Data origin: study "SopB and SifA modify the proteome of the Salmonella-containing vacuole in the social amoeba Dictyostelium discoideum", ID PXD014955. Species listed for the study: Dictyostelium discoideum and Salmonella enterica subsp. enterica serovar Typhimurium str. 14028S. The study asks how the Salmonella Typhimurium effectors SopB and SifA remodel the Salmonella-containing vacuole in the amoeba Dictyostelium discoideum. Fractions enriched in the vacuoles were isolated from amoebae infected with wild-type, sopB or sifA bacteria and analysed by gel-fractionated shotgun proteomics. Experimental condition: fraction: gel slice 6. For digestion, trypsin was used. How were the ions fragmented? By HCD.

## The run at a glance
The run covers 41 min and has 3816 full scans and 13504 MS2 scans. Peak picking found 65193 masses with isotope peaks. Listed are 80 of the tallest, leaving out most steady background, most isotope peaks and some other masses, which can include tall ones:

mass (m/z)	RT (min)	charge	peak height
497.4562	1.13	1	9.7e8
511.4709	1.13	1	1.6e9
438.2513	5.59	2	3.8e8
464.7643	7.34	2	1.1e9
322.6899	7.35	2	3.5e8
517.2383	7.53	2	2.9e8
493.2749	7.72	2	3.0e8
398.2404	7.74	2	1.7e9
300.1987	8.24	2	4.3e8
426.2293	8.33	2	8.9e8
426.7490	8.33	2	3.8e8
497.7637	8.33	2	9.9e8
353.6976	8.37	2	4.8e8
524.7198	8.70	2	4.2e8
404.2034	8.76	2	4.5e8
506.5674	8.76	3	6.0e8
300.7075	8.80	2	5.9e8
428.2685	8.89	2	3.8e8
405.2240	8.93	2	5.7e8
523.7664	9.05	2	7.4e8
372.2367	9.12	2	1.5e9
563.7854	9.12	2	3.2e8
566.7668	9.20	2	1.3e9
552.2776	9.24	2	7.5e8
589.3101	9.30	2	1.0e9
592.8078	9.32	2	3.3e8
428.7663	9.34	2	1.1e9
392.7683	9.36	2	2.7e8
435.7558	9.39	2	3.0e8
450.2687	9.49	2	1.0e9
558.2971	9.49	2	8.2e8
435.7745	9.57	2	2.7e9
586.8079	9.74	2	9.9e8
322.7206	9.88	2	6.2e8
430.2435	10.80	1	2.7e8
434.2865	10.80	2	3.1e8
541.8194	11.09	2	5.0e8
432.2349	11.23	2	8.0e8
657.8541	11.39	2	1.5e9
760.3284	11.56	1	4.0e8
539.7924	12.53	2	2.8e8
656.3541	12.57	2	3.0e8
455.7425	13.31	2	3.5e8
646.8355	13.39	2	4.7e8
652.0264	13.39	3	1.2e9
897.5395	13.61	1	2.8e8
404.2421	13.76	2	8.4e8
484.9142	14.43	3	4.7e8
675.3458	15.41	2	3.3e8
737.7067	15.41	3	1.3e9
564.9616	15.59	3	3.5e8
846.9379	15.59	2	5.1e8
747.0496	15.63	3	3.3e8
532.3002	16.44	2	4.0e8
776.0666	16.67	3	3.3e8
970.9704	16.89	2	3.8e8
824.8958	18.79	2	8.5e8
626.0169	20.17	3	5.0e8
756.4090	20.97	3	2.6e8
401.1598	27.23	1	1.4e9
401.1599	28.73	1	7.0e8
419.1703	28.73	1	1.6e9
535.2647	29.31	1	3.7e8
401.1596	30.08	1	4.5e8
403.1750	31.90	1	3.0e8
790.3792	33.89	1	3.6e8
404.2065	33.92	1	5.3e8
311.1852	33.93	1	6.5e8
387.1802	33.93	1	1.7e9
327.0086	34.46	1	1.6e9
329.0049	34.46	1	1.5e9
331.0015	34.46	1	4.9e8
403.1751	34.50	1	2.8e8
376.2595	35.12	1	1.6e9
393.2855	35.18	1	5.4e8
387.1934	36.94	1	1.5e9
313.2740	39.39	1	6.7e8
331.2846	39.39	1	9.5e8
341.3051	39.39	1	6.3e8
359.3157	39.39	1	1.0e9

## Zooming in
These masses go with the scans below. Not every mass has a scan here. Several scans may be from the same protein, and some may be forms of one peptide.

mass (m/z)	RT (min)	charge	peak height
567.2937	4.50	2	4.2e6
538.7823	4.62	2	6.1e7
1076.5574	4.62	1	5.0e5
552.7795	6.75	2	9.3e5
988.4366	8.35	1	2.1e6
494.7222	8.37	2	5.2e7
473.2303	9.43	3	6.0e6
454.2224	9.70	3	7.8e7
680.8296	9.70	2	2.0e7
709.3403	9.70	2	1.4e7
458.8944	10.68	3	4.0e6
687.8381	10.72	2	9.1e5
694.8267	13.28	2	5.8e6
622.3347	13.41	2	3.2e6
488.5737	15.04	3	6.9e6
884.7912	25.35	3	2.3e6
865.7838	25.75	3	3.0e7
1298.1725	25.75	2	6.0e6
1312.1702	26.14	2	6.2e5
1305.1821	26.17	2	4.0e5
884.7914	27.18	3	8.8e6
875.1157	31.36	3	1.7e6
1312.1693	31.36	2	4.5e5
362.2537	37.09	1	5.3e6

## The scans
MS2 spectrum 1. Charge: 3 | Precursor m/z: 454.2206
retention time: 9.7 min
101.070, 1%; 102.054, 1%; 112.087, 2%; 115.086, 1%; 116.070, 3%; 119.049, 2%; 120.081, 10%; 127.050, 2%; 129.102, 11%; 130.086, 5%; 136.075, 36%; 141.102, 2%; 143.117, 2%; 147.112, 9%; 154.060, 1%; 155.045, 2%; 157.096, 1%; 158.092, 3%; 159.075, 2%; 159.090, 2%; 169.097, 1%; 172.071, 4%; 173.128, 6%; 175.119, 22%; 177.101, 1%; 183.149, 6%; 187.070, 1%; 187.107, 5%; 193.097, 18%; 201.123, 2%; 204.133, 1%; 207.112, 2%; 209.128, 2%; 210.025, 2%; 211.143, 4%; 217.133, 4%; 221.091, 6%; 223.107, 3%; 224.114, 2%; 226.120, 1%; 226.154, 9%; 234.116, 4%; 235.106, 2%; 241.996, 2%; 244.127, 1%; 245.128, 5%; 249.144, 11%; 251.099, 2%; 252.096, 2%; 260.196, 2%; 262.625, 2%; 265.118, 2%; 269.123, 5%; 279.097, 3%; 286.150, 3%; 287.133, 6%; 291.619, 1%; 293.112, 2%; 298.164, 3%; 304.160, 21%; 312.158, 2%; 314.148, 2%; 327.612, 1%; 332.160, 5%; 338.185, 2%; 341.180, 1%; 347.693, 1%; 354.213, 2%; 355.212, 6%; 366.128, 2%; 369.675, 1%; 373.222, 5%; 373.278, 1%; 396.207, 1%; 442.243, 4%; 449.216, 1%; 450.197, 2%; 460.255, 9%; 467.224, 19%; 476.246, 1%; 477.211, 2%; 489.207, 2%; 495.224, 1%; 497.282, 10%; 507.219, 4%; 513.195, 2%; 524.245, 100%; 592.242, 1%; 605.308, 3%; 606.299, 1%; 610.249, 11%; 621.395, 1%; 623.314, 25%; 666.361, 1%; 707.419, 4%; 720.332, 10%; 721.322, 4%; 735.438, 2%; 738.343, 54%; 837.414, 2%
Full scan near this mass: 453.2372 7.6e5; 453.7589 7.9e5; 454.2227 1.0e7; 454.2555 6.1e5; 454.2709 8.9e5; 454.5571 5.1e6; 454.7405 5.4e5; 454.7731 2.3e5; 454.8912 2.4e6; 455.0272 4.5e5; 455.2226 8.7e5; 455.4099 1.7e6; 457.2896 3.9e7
Ions assigned: 175.119 (y1) | 304.160 (y2) | 467.224 (y3) | 234.116 (y3(2+)) | 524.245 (y4) | 262.625 (y4(2+)) | 226.154 (b2) | 373.222 (b3) | 460.255 (b4) | 623.314 (b5) | 312.158 (b5(2+)) | 738.343 (b6) | 369.675 (b6(2+)) | 837.414 (b7) | 158.092 (y1-NH3) | 286.150 (y2-H2O) | 287.133 (y2-NH3) | 449.216 (y3-H2O) | 450.197 (y3-NH3) | 507.219 (y4-NH3) | 209.128 (b2-NH3) | 355.212 (b3-H2O) | 442.243 (b4-H2O) | 605.308 (b5-H2O) | 720.332 (b6-H2O) | 721.322 (b6-NH3) | 129.102 (internal VG-CO) | 157.096 (internal VG) | 193.097 (internal GY-CO) | 207.112 (internal FS-CO) | 217.133 (internal PF-CO) | 221.091 (internal GY) | 223.107 (internal SY-CO) | 235.106 (internal FS) | 245.128 (internal PF) | 251.099 (internal SY) | 265.118 (internal YE-CO) | 279.097 (internal YD) | 293.112 (internal YE) | 314.148 (internal PFS-H2O) | 332.160 (internal PFS) | 366.128 (internal SYD) | 495.224 (internal PFSY) | 513.195 (internal FSYD) | 610.249 (internal PFSYD) | 102.054 (E immonium) | 112.087 (R-NH3 immonium) | 120.081 (F immonium) | 136.075 (Y immonium)
Candidate sequences: {"KPFSYDVGYER": "near certain"}
From: Actin-related protein 3 (arpC, P42528)

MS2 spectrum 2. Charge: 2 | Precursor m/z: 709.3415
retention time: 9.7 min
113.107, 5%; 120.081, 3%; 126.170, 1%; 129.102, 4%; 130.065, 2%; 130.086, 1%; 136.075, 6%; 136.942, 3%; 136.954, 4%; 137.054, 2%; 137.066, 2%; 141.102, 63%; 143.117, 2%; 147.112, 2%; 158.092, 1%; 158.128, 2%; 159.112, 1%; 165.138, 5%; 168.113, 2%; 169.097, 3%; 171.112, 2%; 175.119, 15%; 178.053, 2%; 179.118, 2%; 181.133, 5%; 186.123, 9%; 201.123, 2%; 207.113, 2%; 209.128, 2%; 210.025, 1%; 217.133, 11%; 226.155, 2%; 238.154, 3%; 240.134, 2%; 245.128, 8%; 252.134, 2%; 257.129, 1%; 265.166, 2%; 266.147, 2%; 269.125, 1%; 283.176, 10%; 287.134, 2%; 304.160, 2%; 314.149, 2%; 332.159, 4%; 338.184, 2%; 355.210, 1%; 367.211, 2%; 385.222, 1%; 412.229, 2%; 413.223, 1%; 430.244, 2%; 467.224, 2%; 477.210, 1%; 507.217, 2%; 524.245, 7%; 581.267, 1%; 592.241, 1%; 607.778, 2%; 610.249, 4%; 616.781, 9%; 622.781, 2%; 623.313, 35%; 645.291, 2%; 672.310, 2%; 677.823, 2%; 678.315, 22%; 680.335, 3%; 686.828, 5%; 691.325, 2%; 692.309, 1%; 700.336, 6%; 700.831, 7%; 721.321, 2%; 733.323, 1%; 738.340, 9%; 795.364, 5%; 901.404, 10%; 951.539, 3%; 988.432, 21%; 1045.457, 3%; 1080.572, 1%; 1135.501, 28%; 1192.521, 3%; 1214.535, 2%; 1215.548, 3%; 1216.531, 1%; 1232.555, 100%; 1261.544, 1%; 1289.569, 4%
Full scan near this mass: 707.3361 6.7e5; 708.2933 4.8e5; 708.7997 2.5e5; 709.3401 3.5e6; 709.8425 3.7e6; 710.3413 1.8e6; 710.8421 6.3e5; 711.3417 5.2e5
Compared with scan 1, this peptide measures about 57.03 Da heavier. The peaks in common include scan 1's y1, y2, y3 and y4. Moved by the same mass: scan 1's b2 to 283.176, b3 to 430.244, b5 to 680.335, b6 to 795.364.
Ions assigned: 175.119 (y1) | 304.160 (y2) | 467.224 (y3) | 524.245 (y4) | 623.313 (y5) | 738.340 (y6) | 901.404 (y7) | 988.432 (y8) | 1135.501 (y9) | 1232.555 (y10) | 616.781 (y10(2+)) | 186.123 (b1) | 283.176 (b2) | 430.244 (b3) | 680.335 (b5) | 795.364 (b6) | 158.092 (y1-NH3) | 287.134 (y2-NH3) | 507.217 (y4-NH3) | 1214.535 (y10-H2O) | 607.778 (y10-H2O(2+)) | 265.166 (b2-H2O) | 266.147 (b2-NH3) | 412.229 (b3-H2O) | 332.159 (b5-NH3(2+)) | 158.128 (a1) | 700.336 (p-H2O(2+)) | 700.831 (p-NH3(2+)) | 217.133 (internal PF-CO) | 245.128 (internal PF) | 610.249 (internal PFSYD) | 120.081 (F immonium) | 136.075 (Y immonium) | 1215.548 (y10-H2O M+1)
Candidate sequences: {"(cam)-KPFSYDVGYER": "likely", "K(cam)PFSYDVGYER": "long shot"}
The doubt is over which residue is modified.
From: Actin-related protein 3 (arpC, P42528)

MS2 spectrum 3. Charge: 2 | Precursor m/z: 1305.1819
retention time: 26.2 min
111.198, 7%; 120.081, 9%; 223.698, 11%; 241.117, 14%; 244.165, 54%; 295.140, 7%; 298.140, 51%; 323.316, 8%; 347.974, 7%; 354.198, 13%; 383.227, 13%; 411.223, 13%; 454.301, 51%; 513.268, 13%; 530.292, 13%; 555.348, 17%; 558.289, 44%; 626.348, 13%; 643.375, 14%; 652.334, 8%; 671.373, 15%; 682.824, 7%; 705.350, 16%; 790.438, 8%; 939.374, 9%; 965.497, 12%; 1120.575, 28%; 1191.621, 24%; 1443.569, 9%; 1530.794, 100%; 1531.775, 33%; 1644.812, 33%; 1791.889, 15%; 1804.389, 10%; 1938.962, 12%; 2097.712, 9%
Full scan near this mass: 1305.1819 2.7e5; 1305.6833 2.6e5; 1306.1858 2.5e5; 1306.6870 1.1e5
Ions assigned: 244.165 (y2) | 454.301 (y4) | 555.348 (y5) | 1120.575 (y10) | 1191.621 (y11) | 1530.794 (y14) | 1791.889 (y16) | 1938.962 (y17) | 558.289 (b5) | 671.373 (b6) | 965.497 (b8) | 530.292 (a5) | 643.375 (a6) | 241.117 (internal PE(me)) | 295.140 (internal FF) | 298.140 (internal GPE(me)) | 354.198 (internal PE(me)L) | 411.223 (internal LGPE(me)) | 120.081 (F immonium)
Candidate sequences: {"FLGPE(me)LFFNPEIASSDYLTPLPK": "long shot"}
From: Actin-related protein 3 (arpC, P42528), if the peptide is right

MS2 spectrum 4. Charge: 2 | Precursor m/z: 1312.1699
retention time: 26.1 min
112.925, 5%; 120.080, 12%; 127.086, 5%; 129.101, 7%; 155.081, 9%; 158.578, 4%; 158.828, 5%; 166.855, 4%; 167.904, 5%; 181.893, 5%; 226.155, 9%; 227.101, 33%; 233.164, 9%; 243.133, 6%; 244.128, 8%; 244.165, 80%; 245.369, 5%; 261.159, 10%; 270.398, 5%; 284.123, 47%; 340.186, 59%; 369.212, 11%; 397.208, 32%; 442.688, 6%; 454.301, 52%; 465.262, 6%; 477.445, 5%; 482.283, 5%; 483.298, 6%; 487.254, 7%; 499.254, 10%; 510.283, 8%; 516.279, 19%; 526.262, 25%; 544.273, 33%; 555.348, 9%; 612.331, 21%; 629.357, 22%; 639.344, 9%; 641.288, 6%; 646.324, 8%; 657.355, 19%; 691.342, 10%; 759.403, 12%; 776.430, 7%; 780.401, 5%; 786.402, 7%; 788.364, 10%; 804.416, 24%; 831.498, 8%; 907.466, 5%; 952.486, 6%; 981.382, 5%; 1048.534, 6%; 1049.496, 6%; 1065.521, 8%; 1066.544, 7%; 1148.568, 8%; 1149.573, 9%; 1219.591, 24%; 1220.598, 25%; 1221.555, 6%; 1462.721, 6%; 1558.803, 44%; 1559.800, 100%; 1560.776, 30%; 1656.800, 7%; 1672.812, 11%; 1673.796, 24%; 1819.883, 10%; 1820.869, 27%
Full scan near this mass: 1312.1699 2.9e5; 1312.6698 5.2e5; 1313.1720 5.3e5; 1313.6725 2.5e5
Ions assigned: 244.165 (y2) | 454.301 (y4) | 555.348 (y5) | 831.498 (y7) | 1148.568 (y10) | 1219.591 (y11) | 1558.803 (y14) | 1672.812 (y15) | 1819.883 (y16) | 261.159 (b2) | 544.273 (b5) | 657.355 (b6) | 804.416 (b7) | 1065.521 (b9) | 129.101 (y1-H2O) | 226.155 (y2-H2O) | 526.262 (b5-H2O) | 639.344 (b6-H2O) | 786.402 (b7-H2O) | 1048.534 (b9-NH3) | 233.164 (a2) | 516.279 (a5) | 629.357 (a6) | 776.430 (a7) | 284.123 (internal GPE) | 340.186 (internal PEL) | 397.208 (internal LGPE) | 487.254 (internal PELF) | 120.080 (F immonium) | 1149.573 (y10 M+1) | 1220.598 (y11 M+1)
Candidate sequences: {"FLGPELFFNPEIAS(fo)SDYLTPLPK": "toss-up", "FLGPELFFNPEIASS(fo)DYLTPLPK": "toss-up"}
The doubt is over which residue is modified.
From: Actin-related protein 3 (arpC, P42528)

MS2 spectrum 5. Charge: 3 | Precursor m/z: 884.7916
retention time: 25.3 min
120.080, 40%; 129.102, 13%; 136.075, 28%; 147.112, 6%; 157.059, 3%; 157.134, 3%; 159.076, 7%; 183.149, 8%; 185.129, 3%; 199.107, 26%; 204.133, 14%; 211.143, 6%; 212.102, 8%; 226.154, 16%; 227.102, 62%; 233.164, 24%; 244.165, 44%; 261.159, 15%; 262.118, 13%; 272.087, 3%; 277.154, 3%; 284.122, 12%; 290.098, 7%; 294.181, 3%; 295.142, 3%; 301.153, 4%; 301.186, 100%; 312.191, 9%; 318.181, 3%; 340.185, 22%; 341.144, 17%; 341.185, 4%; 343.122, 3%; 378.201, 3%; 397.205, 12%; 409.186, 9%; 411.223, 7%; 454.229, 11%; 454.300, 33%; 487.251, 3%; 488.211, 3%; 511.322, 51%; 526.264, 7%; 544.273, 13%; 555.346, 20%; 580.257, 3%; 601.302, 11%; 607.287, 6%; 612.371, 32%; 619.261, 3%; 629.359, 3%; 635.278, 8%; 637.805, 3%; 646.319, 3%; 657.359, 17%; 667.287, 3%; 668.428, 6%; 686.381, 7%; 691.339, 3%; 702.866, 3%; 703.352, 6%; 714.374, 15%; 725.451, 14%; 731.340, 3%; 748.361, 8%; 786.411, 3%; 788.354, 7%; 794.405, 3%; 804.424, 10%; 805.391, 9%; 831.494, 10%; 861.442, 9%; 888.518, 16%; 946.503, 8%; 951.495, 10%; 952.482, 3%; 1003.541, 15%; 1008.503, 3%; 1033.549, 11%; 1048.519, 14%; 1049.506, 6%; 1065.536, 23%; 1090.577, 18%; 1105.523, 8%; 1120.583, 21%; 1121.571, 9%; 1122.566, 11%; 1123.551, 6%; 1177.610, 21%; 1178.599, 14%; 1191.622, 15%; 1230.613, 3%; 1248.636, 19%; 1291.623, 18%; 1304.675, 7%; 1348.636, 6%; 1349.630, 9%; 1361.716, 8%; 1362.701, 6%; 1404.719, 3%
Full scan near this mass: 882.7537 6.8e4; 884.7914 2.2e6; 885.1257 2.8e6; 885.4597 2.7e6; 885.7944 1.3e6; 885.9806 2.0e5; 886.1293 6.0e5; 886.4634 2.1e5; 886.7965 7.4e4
Ions assigned: 147.112 (y1) | 244.165 (y2) | 454.300 (y4) | 555.346 (y5) | 668.428 (y6) | 831.494 (y7) | 1003.541 (y8) | 1090.577 (y9) | 1177.610 (y10) | 1248.636 (y11) | 1361.716 (y12) | 794.405 (y14(2+)) | 261.159 (b2) | 318.181 (b3) | 544.273 (b5) | 657.359 (b6) | 804.424 (b7) | 951.495 (b8) | 1065.536 (b9) | 1291.623 (b11) | 1404.719 (b12) | 129.102 (y1-H2O) | 226.154 (y2-H2O) | 1230.613 (y11-H2O) | 526.264 (b5-H2O) | 786.411 (b7-H2O) | 1048.519 (b9-NH3) | 233.164 (a2) | 629.359 (a6) | 284.122 (internal GPE) | 294.181 (internal LTP-H2O) | 312.191 (internal LTP) | 340.185 (internal PEL) | 341.144 (internal NPE) | 378.201 (internal YLT) | 397.205 (internal LGPE) | 409.186 (internal FFN) | 411.223 (internal PEIA) | 454.229 (internal NPEI) | 487.251 (internal PELF) | 488.211 (internal FNPE) | 748.361 (internal PELFFN) | 120.080 (F immonium) | 136.075 (Y immonium)
Candidate sequences: {"FLGPELFFNPEIASSD(cam)YLTPLPK": "toss-up"}
From: Actin-related protein 3 (arpC, P42528), if the peptide is right

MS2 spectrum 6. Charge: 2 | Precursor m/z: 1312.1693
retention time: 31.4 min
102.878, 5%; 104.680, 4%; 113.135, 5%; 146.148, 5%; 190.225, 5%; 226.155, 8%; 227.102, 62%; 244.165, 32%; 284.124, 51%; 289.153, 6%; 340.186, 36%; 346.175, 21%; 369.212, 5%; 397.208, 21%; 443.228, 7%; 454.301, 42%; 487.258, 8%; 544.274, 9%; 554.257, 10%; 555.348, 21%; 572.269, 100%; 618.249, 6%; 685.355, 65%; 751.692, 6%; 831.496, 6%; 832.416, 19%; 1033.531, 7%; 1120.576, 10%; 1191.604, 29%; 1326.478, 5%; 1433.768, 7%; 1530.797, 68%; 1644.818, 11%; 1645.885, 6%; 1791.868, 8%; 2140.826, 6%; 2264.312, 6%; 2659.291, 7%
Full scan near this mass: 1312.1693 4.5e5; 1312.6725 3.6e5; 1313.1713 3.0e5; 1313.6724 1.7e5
Ions assigned: 244.165 (y2) | 454.301 (y4) | 555.348 (y5) | 831.496 (y7) | 1120.576 (y10) | 1191.604 (y11) | 1433.768 (y13) | 1530.797 (y14) | 1644.818 (y15) | 289.153 (b2) | 346.175 (b3) | 443.228 (b4) | 572.269 (b5) | 685.355 (b6) | 832.416 (b7) | 226.155 (y2-H2O) | 554.257 (b5-H2O) | 544.274 (a5) | 227.102 (internal PE) | 284.124 (internal GPE) | 340.186 (internal PEL) | 397.208 (internal LGPE)
Candidate sequences: {"(fo)-FLGPELFFNPEIASSDYLTPLPK": "very likely"}
From: Actin-related protein 3 (arpC, P42528)

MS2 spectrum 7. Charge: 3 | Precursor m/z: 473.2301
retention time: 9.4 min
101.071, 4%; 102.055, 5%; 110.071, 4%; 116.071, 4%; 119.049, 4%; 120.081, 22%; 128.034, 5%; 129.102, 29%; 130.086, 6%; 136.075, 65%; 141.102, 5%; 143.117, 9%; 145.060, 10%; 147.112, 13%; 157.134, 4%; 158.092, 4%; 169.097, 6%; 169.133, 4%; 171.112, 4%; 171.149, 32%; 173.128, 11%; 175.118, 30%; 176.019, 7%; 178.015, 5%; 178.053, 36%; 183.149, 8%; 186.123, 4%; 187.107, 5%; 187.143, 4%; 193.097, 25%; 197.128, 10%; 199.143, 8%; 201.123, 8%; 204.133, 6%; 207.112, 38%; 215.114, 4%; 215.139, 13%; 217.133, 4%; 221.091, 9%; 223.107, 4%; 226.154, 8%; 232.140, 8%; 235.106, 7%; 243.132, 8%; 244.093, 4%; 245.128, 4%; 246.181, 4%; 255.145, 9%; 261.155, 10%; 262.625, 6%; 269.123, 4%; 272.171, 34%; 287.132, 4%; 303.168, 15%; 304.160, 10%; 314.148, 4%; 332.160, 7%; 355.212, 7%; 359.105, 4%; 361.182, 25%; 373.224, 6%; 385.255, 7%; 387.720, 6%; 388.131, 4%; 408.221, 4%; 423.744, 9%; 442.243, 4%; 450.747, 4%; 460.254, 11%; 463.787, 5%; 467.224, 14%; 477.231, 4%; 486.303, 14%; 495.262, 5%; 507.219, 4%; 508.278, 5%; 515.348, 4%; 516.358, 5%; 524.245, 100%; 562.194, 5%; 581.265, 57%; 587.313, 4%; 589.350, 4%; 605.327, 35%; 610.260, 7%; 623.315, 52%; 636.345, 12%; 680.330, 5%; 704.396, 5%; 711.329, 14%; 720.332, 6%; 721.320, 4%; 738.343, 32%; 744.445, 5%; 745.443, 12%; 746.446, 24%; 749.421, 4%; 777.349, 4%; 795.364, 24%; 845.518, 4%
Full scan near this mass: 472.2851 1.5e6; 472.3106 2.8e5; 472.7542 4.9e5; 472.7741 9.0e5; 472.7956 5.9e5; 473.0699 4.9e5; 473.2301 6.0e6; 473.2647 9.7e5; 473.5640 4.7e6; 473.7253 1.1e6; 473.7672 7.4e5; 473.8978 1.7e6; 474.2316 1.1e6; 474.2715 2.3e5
Ions assigned: -
Candidate sequences: no confident match

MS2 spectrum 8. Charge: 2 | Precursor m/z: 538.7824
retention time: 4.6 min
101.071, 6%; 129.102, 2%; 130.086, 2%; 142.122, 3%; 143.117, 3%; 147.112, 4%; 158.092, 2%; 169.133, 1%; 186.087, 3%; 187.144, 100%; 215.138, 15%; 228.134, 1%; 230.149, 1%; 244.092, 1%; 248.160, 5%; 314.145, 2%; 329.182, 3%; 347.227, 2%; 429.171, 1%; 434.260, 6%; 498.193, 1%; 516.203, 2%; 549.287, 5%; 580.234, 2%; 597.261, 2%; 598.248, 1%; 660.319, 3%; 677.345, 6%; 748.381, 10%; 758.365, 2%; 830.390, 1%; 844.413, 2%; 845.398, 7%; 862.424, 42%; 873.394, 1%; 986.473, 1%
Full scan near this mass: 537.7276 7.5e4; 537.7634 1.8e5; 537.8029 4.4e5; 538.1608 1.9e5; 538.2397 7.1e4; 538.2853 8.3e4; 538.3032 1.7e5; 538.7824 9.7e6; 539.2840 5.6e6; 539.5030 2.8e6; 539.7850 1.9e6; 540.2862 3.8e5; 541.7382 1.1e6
Ions assigned: 147.112 (y1) | 248.160 (y2) | 347.227 (y3) | 434.260 (y4) | 549.287 (y5) | 677.345 (y6) | 748.381 (y7) | 862.424 (y8) | 215.138 (b2) | 329.182 (b3) | 129.102 (y1-H2O) | 130.086 (y1-NH3) | 230.149 (y2-H2O) | 660.319 (y6-NH3) | 844.413 (y8-H2O) | 845.398 (y8-NH3) | 187.144 (a2) | 158.092 (internal NA-CO) | 186.087 (internal NA) | 228.134 (internal IN) | 244.092 (internal QD) | 314.145 (internal NAQ) | 429.171 (internal NAQD) | 101.071 (Q immonium)
Candidate sequences: {"TINAQDSVTK": "near certain"}
From: Actin-related protein 3 (arpC, P42528)

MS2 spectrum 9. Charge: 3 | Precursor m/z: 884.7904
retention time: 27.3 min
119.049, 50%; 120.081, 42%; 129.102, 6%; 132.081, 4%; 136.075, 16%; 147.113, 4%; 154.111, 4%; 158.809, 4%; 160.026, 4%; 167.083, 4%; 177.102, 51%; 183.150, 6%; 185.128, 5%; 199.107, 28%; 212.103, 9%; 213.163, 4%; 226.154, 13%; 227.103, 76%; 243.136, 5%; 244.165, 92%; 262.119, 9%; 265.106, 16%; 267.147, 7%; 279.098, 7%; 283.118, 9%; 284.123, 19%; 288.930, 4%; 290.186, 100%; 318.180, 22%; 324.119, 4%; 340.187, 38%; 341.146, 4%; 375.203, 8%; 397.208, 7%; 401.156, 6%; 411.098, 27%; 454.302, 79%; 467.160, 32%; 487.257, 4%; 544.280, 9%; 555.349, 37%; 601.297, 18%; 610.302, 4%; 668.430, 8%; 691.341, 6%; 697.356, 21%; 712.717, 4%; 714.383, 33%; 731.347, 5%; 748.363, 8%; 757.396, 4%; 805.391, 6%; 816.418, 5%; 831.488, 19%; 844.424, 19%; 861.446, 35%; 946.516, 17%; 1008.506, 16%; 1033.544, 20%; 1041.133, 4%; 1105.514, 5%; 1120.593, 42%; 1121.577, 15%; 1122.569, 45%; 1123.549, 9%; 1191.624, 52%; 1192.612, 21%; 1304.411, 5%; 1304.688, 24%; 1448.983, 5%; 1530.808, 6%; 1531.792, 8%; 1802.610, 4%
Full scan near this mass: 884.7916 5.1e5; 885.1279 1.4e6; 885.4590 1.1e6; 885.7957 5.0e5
Ions assigned: 147.113 (y1) | 244.165 (y2) | 454.302 (y4) | 555.349 (y5) | 668.430 (y6) | 831.488 (y7) | 946.516 (y8) | 1033.544 (y9) | 1120.593 (y10) | 1191.624 (y11) | 1304.688 (y12) | 1530.808 (y14) | 318.180 (b2) | 375.203 (b3) | 601.297 (b5) | 714.383 (b6) | 861.446 (b7) | 1008.506 (b8) | 1122.569 (b9) | 129.102 (y1-H2O) | 226.154 (y2-H2O) | 757.396 (y14-NH3(2+)) | 1105.514 (b9-NH3) | 177.102 (a1) | 290.186 (a2) | 185.128 (internal IA) | 199.107 (internal TP) | 212.103 (internal NP) | 227.103 (internal PE) | 243.136 (internal EL) | 262.119 (internal FN) | 279.098 (internal DY) | 284.123 (internal GPE) | 340.187 (internal PEL) | 341.146 (internal NPE) | 397.208 (internal LGPE) | 487.257 (internal PELF) | 748.363 (internal PELFFN) | 120.081 (F immonium) | 136.075 (Y immonium)
Candidate sequences: {"(cam)-FLGPELFFNPEIASSDYLTPLPK": "long shot", "FLGPE(cam)LFFNPEIASSDYLTPLPK": "long shot"}
The doubt is over which residue is modified.
From: Actin-related protein 3 (arpC, P42528), if the peptide is right

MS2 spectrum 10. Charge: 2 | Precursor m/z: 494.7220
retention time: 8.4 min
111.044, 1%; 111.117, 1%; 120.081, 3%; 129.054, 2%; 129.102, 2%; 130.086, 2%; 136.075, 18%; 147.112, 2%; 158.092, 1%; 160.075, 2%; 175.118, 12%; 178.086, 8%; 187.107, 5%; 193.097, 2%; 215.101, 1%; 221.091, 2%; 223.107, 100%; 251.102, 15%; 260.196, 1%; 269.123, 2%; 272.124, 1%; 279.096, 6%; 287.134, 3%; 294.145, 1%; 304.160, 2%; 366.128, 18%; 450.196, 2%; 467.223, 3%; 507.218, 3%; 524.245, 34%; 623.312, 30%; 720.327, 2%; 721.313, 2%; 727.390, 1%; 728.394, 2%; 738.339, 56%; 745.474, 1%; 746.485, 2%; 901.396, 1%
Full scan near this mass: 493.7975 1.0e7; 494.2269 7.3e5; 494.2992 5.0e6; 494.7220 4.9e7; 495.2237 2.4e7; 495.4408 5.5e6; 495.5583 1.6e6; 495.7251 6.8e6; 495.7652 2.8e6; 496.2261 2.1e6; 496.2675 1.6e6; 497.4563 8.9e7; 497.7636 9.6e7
Against scan 1, the neutral mass is about 372.21 Da lighter. The peaks in common include scan 1's y1, y2, y3 and y4. Moved by the same mass: that scan's b5 to 251.102 (b2 here), b6 to 366.128 (b3 here).
Ions assigned: 175.118 (y1) | 304.160 (y2) | 467.223 (y3) | 524.245 (y4) | 623.312 (y5) | 738.339 (y6) | 901.396 (y7) | 251.102 (b2) | 366.128 (b3) | 158.092 (y1-NH3) | 287.134 (y2-NH3) | 450.196 (y3-NH3) | 507.218 (y4-NH3) | 720.327 (y6-H2O) | 721.313 (y6-NH3) | 223.107 (a2) | 187.107 (internal DV-CO) | 193.097 (internal GY-CO) | 215.101 (internal DV) | 221.091 (internal GY) | 272.124 (internal DVG) | 279.096 (internal YD) | 136.075 (Y immonium)
Candidate sequences: {"SYDVGYER": "near certain"}
From: Actin-related protein 3 (arpC, P42528)

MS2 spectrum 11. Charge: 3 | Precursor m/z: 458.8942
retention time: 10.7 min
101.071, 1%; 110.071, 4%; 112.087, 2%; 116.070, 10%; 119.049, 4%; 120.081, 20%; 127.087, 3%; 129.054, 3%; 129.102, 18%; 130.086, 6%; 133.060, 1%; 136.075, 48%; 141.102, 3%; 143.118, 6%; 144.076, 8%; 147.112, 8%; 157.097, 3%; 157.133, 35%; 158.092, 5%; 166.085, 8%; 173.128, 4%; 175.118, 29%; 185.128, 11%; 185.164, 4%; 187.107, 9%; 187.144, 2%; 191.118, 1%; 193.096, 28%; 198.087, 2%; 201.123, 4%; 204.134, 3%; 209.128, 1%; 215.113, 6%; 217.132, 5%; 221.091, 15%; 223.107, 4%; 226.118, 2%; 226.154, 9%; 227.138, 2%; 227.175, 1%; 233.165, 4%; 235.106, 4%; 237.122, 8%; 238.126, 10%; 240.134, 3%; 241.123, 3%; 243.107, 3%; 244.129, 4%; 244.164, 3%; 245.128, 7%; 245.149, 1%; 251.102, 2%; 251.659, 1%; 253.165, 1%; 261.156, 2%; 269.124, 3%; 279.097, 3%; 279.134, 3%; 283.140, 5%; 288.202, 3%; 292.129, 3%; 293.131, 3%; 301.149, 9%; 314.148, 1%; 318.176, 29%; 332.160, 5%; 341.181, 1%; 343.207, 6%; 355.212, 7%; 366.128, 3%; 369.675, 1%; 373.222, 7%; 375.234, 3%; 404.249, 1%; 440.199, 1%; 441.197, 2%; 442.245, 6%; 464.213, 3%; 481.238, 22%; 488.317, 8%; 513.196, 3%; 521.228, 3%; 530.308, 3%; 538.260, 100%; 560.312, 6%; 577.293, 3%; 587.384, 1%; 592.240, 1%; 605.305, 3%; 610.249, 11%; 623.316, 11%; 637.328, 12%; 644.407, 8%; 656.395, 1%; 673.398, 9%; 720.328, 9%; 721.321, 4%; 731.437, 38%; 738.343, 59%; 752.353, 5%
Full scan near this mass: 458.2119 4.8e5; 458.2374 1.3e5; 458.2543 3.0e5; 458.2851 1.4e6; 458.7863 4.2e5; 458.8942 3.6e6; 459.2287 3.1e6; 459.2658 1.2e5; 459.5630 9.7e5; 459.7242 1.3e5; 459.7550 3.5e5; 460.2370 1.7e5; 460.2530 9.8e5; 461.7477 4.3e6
Compared with scan 1, the neutral mass is about 14.02 Da heavier. Recurring here: scan 1's b2, b3, b5, b6, b6(2+) and y1. Moved by the same mass, divided by the ion's charge: scan 1's y2 to 318.176, y3 to 481.238, y3(2+) to 241.123, y4 to 538.260.
Ions assigned: 175.118 (y1) | 318.176 (y2) | 481.238 (y3) | 241.123 (y3(2+)) | 538.260 (y4) | 637.328 (y5) | 752.353 (y6) | 226.154 (b2) | 373.222 (b3) | 623.316 (b5) | 738.343 (b6) | 369.675 (b6(2+)) | 158.092 (y1-NH3) | 301.149 (y2-NH3) | 464.213 (y3-NH3) | 521.228 (y4-NH3) | 209.128 (b2-NH3) | 355.212 (b3-H2O) | 442.245 (b4-H2O) | 605.305 (b5-H2O) | 720.328 (b6-H2O) | 721.321 (b6-NH3) | 129.102 (internal VG-CO) | 157.097 (internal VG) | 193.096 (internal GY-CO) | 217.132 (internal PF-CO) | 221.091 (internal GY) | 223.107 (internal SY-CO) | 235.106 (internal FS) | 245.128 (internal PF) | 251.102 (internal SY) | 279.097 (internal YD) | 314.148 (internal PFS-H2O) | 332.160 (internal PFS) | 366.128 (internal SYD) | 513.196 (internal FSYD) | 610.249 (internal PFSYD) | 112.087 (R-NH3 immonium) | 120.081 (F immonium) | 136.075 (Y immonium)
Candidate sequences: {"KPFSYDVGYE(me)R": "very likely"}
From: Actin-related protein 3 (arpC, P42528)

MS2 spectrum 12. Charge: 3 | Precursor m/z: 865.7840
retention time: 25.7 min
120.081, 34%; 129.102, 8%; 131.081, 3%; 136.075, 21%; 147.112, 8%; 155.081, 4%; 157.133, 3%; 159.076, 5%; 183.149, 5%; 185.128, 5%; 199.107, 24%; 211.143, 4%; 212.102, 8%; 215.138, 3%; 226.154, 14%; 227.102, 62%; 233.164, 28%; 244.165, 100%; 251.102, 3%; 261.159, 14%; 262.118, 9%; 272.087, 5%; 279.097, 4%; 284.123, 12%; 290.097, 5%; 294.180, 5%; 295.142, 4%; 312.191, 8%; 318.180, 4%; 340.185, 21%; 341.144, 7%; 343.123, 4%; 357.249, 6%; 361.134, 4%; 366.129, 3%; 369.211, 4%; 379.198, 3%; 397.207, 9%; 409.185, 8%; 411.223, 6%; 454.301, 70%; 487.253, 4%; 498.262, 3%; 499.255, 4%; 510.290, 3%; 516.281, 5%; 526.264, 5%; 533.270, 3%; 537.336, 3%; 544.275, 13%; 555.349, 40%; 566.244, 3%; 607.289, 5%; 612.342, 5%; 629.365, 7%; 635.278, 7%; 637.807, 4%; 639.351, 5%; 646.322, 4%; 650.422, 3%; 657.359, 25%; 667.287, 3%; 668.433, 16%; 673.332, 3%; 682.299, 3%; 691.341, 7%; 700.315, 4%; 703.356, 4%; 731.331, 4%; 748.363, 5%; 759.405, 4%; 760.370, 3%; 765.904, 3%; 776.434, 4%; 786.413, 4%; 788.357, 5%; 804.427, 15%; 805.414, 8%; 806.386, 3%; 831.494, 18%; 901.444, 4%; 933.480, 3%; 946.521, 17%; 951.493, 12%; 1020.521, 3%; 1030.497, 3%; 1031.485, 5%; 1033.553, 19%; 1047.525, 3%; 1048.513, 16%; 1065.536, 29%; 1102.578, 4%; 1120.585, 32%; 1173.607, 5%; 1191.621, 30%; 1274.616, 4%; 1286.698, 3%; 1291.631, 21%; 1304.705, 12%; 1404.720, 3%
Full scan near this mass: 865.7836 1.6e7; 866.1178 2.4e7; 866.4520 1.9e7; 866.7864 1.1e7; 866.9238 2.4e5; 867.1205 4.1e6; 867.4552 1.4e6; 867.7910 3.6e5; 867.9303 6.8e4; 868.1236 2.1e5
Compared with scan 6, the neutral mass is about 27.99 Da lighter. The peaks in common include scan 6's y2, y4, y5, y7, y10 and y11. Shifted by that mass: that scan's b2 to 261.159, b3 to 318.180, b5 to 544.275, b6 to 657.359, b7 to 804.427.
Ions assigned: 147.112 (y1) | 244.165 (y2) | 357.249 (y3) | 454.301 (y4) | 555.349 (y5) | 668.433 (y6) | 831.494 (y7) | 946.521 (y8) | 1033.553 (y9) | 1120.585 (y10) | 1191.621 (y11) | 1304.705 (y12) | 765.904 (y14(2+)) | 261.159 (b2) | 318.180 (b3) | 544.275 (b5) | 657.359 (b6) | 804.427 (b7) | 951.493 (b8) | 1065.536 (b9) | 1291.631 (b11) | 1404.720 (b12) | 129.102 (y1-H2O) | 226.154 (y2-H2O) | 537.336 (y5-H2O) | 650.422 (y6-H2O) | 1102.578 (y10-H2O) | 1173.607 (y11-H2O) | 1286.698 (y12-H2O) | 526.264 (b5-H2O) | 639.351 (b6-H2O) | 786.413 (b7-H2O) | 933.480 (b8-H2O) | 1047.525 (b9-H2O) | 1048.513 (b9-NH3) | 1274.616 (b11-NH3) | 233.164 (a2) | 516.281 (a5) | 629.365 (a6) | 776.434 (a7) | 131.081 (internal AS-CO) | 155.081 (internal GP) | 157.133 (internal IA-CO) | 159.076 (internal AS) | 183.149 (internal PL-CO) | 185.128 (internal IA) | 199.107 (internal TP) | 211.143 (internal PL) | 212.102 (internal NP) | 215.138 (internal LT) | 227.102 (internal PE) | 251.102 (internal DY-CO) | 262.118 (internal FN) | 272.087 (internal SSD-H2O) | 279.097 (internal DY) | 284.123 (internal GPE) | 290.097 (internal SSD) | 294.180 (internal LTP-H2O) | 295.142 (internal FF) | 312.191 (internal LTP) | 340.185 (internal PEL) | 341.144 (internal NPE) | 361.134 (internal ASSD) | 366.129 (internal SDY) | 397.207 (internal LGPE) | 409.185 (internal FFN) | 411.223 (internal PEIA) | 487.253 (internal PELF) | 748.363 (internal PELFFN) | 120.081 (F immonium) | 136.075 (Y immonium)
Candidate sequences: {"FLGPELFFNPEIASSDYLTPLPK": "near certain"}
From: Actin-related protein 3 (arpC, P42528)

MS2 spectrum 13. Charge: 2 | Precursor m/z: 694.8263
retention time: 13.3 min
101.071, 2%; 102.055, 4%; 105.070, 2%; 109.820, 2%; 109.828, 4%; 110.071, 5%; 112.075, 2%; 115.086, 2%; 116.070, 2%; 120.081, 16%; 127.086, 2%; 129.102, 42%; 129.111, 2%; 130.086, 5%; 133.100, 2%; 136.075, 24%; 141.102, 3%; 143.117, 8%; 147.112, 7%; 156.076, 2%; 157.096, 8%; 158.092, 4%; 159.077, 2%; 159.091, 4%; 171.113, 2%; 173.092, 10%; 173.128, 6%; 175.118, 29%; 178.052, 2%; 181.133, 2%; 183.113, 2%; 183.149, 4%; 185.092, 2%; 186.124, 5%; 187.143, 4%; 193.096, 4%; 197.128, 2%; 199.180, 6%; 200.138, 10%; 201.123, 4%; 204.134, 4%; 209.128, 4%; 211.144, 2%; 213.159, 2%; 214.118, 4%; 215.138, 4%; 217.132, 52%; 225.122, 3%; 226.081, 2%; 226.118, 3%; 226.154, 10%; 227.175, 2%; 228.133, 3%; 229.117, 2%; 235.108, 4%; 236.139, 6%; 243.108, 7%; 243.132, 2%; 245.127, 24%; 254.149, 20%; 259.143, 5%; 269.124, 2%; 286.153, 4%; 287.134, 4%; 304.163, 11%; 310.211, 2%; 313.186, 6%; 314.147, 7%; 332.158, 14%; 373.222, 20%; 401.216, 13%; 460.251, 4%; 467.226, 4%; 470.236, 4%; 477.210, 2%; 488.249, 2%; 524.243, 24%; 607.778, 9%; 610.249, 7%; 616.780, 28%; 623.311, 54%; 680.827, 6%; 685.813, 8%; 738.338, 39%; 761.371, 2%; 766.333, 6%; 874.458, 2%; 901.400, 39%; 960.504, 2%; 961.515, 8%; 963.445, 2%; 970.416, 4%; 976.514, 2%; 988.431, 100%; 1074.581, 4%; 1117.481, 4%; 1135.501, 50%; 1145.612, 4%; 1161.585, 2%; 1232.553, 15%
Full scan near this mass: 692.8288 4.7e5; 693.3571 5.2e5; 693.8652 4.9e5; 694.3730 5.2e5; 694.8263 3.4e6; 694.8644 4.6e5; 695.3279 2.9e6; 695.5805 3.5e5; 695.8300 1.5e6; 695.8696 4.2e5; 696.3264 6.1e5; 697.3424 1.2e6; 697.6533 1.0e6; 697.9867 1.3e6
Against scan 1, this peptide measures about 28.00 Da heavier. Shared peaks include that scan's y1, y2, y3 and y4. Moved by the same mass: that scan's b2 to 254.149, b3 to 401.216, b4 to 488.249, b6 to 766.333.
Ions assigned: 175.118 (y1) | 304.163 (y2) | 467.226 (y3) | 524.243 (y4) | 623.311 (y5) | 738.338 (y6) | 901.400 (y7) | 988.431 (y8) | 1135.501 (y9) | 1232.553 (y10) | 616.780 (y10(2+)) | 254.149 (b2) | 401.216 (b3) | 488.249 (b4) | 766.333 (b6) | 158.092 (y1-NH3) | 286.153 (y2-H2O) | 287.134 (y2-NH3) | 970.416 (y8-H2O) | 1117.481 (y9-H2O) | 236.139 (b2-H2O) | 470.236 (b4-H2O) | 129.102 (a1) | 226.154 (a2) | 373.222 (a3) | 460.251 (a4) | 685.813 (p-H2O(2+)) | 157.096 (internal VG) | 217.132 (internal PF-CO) | 235.108 (internal FS) | 245.127 (internal PF) | 314.147 (internal PFS-H2O) | 332.158 (internal PFS) | 610.249 (internal PFSYD) | 102.055 (E immonium) | 120.081 (F immonium) | 129.111 (R immonium) | 136.075 (Y immonium)
Candidate sequences: {"K(fo)PFSYDVGYER": "likely", "(fo)-KPFSYDVGYER": "long shot"}
The doubt is over which residue is modified.
From: Actin-related protein 3 (arpC, P42528)

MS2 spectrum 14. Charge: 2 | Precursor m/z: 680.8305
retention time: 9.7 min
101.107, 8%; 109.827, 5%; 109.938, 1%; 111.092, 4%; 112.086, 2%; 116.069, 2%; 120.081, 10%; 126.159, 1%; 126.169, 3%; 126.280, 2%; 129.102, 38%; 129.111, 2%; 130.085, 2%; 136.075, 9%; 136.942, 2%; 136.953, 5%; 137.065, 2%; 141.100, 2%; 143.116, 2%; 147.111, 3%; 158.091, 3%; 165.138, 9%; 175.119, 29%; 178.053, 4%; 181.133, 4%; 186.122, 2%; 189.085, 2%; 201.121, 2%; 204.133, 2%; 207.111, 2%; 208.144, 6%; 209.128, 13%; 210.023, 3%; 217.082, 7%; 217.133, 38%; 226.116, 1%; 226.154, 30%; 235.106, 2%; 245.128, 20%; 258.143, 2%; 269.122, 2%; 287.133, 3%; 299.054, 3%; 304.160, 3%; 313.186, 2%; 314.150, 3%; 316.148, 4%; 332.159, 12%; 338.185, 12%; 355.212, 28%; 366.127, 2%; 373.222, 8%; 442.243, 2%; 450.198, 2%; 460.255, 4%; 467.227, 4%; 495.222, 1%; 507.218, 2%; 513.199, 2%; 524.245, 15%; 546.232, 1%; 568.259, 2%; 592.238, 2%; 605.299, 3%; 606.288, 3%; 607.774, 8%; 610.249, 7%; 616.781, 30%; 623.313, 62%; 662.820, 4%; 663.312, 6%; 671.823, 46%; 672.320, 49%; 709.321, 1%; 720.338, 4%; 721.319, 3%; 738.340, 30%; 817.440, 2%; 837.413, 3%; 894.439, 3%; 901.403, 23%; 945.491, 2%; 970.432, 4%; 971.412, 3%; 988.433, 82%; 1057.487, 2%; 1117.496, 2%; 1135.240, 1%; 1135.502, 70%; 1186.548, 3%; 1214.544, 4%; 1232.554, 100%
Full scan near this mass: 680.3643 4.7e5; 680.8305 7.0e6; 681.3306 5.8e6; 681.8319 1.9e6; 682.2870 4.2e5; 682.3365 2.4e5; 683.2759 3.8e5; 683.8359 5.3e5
Same neutral mass as scan 1, in a different charge state and at about the same time. Recurring here: scan 1's b4, b5, b6, b7, y1, y2, y3 and y4.
Ions assigned: 175.119 (y1) | 304.160 (y2) | 467.227 (y3) | 524.245 (y4) | 901.403 (y7) | 988.433 (y8) | 1135.502 (y9) | 568.259 (y9(2+)) | 1232.554 (y10) | 616.781 (y10(2+)) | 226.154 (b2) | 373.222 (b3) | 460.255 (b4) | 623.313 (b5) | 738.340 (b6) | 837.413 (b7) | 894.439 (b8) | 1057.487 (b9) | 1186.548 (b10) | 158.091 (y1-NH3) | 287.133 (y2-NH3) | 450.198 (y3-NH3) | 507.218 (y4-NH3) | 970.432 (y8-H2O) | 971.412 (y8-NH3) | 1117.496 (y9-H2O) | 1214.544 (y10-H2O) | 607.774 (y10-H2O(2+)) | 208.144 (b2-H2O) | 209.128 (b2-NH3) | 355.212 (b3-H2O) | 442.243 (b4-H2O) | 606.288 (b5-NH3) | 720.338 (b6-H2O) | 721.319 (b6-NH3) | 101.107 (a1) | 671.823 (p-H2O(2+)) | 672.320 (p-NH3(2+)) | 207.111 (internal FS-CO) | 217.133 (internal PF-CO) | 235.106 (internal FS) | 245.128 (internal PF) | 314.150 (internal PFS-H2O) | 332.159 (internal PFS) | 366.127 (internal SYD) | 495.222 (internal PFSY) | 513.199 (internal FSYD) | 610.249 (internal PFSYD) | 709.321 (internal PFSYDV) | 112.086 (R-NH3 immonium) | 120.081 (F immonium) | 136.075 (Y immonium)
Candidate sequences: {"KPFSYDVGYER": "near certain"}
From: Actin-related protein 3 (arpC, P42528)

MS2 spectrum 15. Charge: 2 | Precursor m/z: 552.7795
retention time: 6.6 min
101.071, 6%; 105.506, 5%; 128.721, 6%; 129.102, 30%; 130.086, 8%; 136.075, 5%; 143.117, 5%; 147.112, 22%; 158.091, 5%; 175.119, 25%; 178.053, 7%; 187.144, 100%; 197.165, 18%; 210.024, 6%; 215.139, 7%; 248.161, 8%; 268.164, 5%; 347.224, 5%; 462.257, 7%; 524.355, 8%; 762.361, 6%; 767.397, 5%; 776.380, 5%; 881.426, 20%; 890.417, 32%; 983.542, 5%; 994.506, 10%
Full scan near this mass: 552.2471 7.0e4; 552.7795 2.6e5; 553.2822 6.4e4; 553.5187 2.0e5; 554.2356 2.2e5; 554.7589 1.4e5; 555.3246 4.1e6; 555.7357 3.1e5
Relative to scan 8, the neutral mass is about 27.99 Da heavier. The peaks in common include that scan's b2, y1, y2 and y3. Shifted by that mass: that scan's y4 to 462.257, y7 to 776.380, y8 to 890.417.
Ions assigned: 147.112 (y1) | 248.161 (y2) | 347.224 (y3) | 462.257 (y4) | 776.380 (y7) | 890.417 (y8) | 215.139 (b2) | 129.102 (y1-H2O) | 130.086 (y1-NH3) | 187.144 (a2) | 101.071 (Q immonium)
Candidate sequences: {"TINAQDS(fo)VTK": "very likely"}
From: Actin-related protein 3 (arpC, P42528)

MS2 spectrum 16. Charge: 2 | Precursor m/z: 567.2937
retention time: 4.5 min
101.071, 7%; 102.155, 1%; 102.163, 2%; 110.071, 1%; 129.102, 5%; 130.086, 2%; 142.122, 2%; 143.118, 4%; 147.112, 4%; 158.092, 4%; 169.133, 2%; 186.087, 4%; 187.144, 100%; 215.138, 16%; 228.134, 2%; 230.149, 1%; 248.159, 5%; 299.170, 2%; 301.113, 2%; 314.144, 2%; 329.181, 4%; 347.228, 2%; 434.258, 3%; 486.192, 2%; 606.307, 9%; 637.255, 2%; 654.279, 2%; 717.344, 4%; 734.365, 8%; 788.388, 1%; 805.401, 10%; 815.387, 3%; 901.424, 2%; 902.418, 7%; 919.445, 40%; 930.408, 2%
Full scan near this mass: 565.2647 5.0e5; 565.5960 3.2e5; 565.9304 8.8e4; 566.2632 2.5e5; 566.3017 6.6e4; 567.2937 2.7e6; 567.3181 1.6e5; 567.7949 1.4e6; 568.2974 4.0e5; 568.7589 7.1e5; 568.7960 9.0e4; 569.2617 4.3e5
Compared with scan 8, this peptide measures about 57.02 Da heavier. The peaks in common include that scan's b2, b3, y1, y2, y3 and y4. Moved by the same mass: that scan's y5 to 606.307, y6 to 734.365, y7 to 805.401, y8 to 919.445.
Ions assigned: 147.112 (y1) | 248.159 (y2) | 347.228 (y3) | 434.258 (y4) | 606.307 (y5) | 734.365 (y6) | 805.401 (y7) | 919.445 (y8) | 215.138 (b2) | 329.181 (b3) | 129.102 (y1-H2O) | 130.086 (y1-NH3) | 230.149 (y2-H2O) | 717.344 (y6-NH3) | 902.418 (y8-NH3) | 187.144 (a2) | 158.092 (internal NA-CO) | 186.087 (internal NA) | 228.134 (internal IN) | 299.170 (internal INA) | 301.113 (internal QD(cam)) | 314.144 (internal NAQ) | 486.192 (internal NAQD(cam)) | 101.071 (Q immonium)
Candidate sequences: {"TINAQD(cam)SVTK": "very likely"}
From: Actin-related protein 3 (arpC, P42528)

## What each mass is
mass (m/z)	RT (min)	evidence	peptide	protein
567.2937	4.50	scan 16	TINAQD(cam)SVTK	arpC
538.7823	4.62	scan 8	TINAQDSVTK	arpC
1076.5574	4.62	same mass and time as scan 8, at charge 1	TINAQDSVTK	arpC
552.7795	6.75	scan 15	TINAQDS(fo)VTK	arpC
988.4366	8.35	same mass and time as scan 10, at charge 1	SYDVGYER	arpC
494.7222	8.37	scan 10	SYDVGYER	arpC
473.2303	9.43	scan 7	unknown	-
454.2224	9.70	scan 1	KPFSYDVGYER	arpC
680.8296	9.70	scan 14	KPFSYDVGYER	arpC
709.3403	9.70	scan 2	(cam)-KPFSYDVGYER (site uncertain)	arpC
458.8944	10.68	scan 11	KPFSYDVGYE(me)R	arpC
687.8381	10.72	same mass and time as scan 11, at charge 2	KPFSYDVGYE(me)R	arpC
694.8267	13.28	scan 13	K(fo)PFSYDVGYER (site uncertain)	arpC
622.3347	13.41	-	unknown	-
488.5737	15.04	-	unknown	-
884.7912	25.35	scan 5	FLGPELFFNPEIASSD(cam)YLTPLPK (uncertain)	arpC, if the peptide is right
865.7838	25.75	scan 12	FLGPELFFNPEIASSDYLTPLPK	arpC
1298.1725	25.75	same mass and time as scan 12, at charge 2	FLGPELFFNPEIASSDYLTPLPK	arpC
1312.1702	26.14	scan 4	FLGPELFFNPEIAS(fo)SDYLTPLPK (site uncertain)	arpC
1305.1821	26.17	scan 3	FLGPE(me)LFFNPEIASSDYLTPLPK (only a guess)	arpC, if the peptide is right
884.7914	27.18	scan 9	(cam)-FLGPELFFNPEIASSDYLTPLPK (only a guess)	arpC, if the peptide is right
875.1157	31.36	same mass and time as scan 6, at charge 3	(fo)-FLGPELFFNPEIASSDYLTPLPK	arpC
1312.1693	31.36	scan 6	(fo)-FLGPELFFNPEIASSDYLTPLPK	arpC
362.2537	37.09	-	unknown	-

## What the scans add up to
- Scans 1, 2, 4, 6, 8, 10, 11, 12, 13, 14, 15 and 16: 4 peptides of Actin-related protein 3 (arpC, P42528). These scans cover residues 255-298 of its 418 residues. Scans 3, 5 and 9 may belong here too.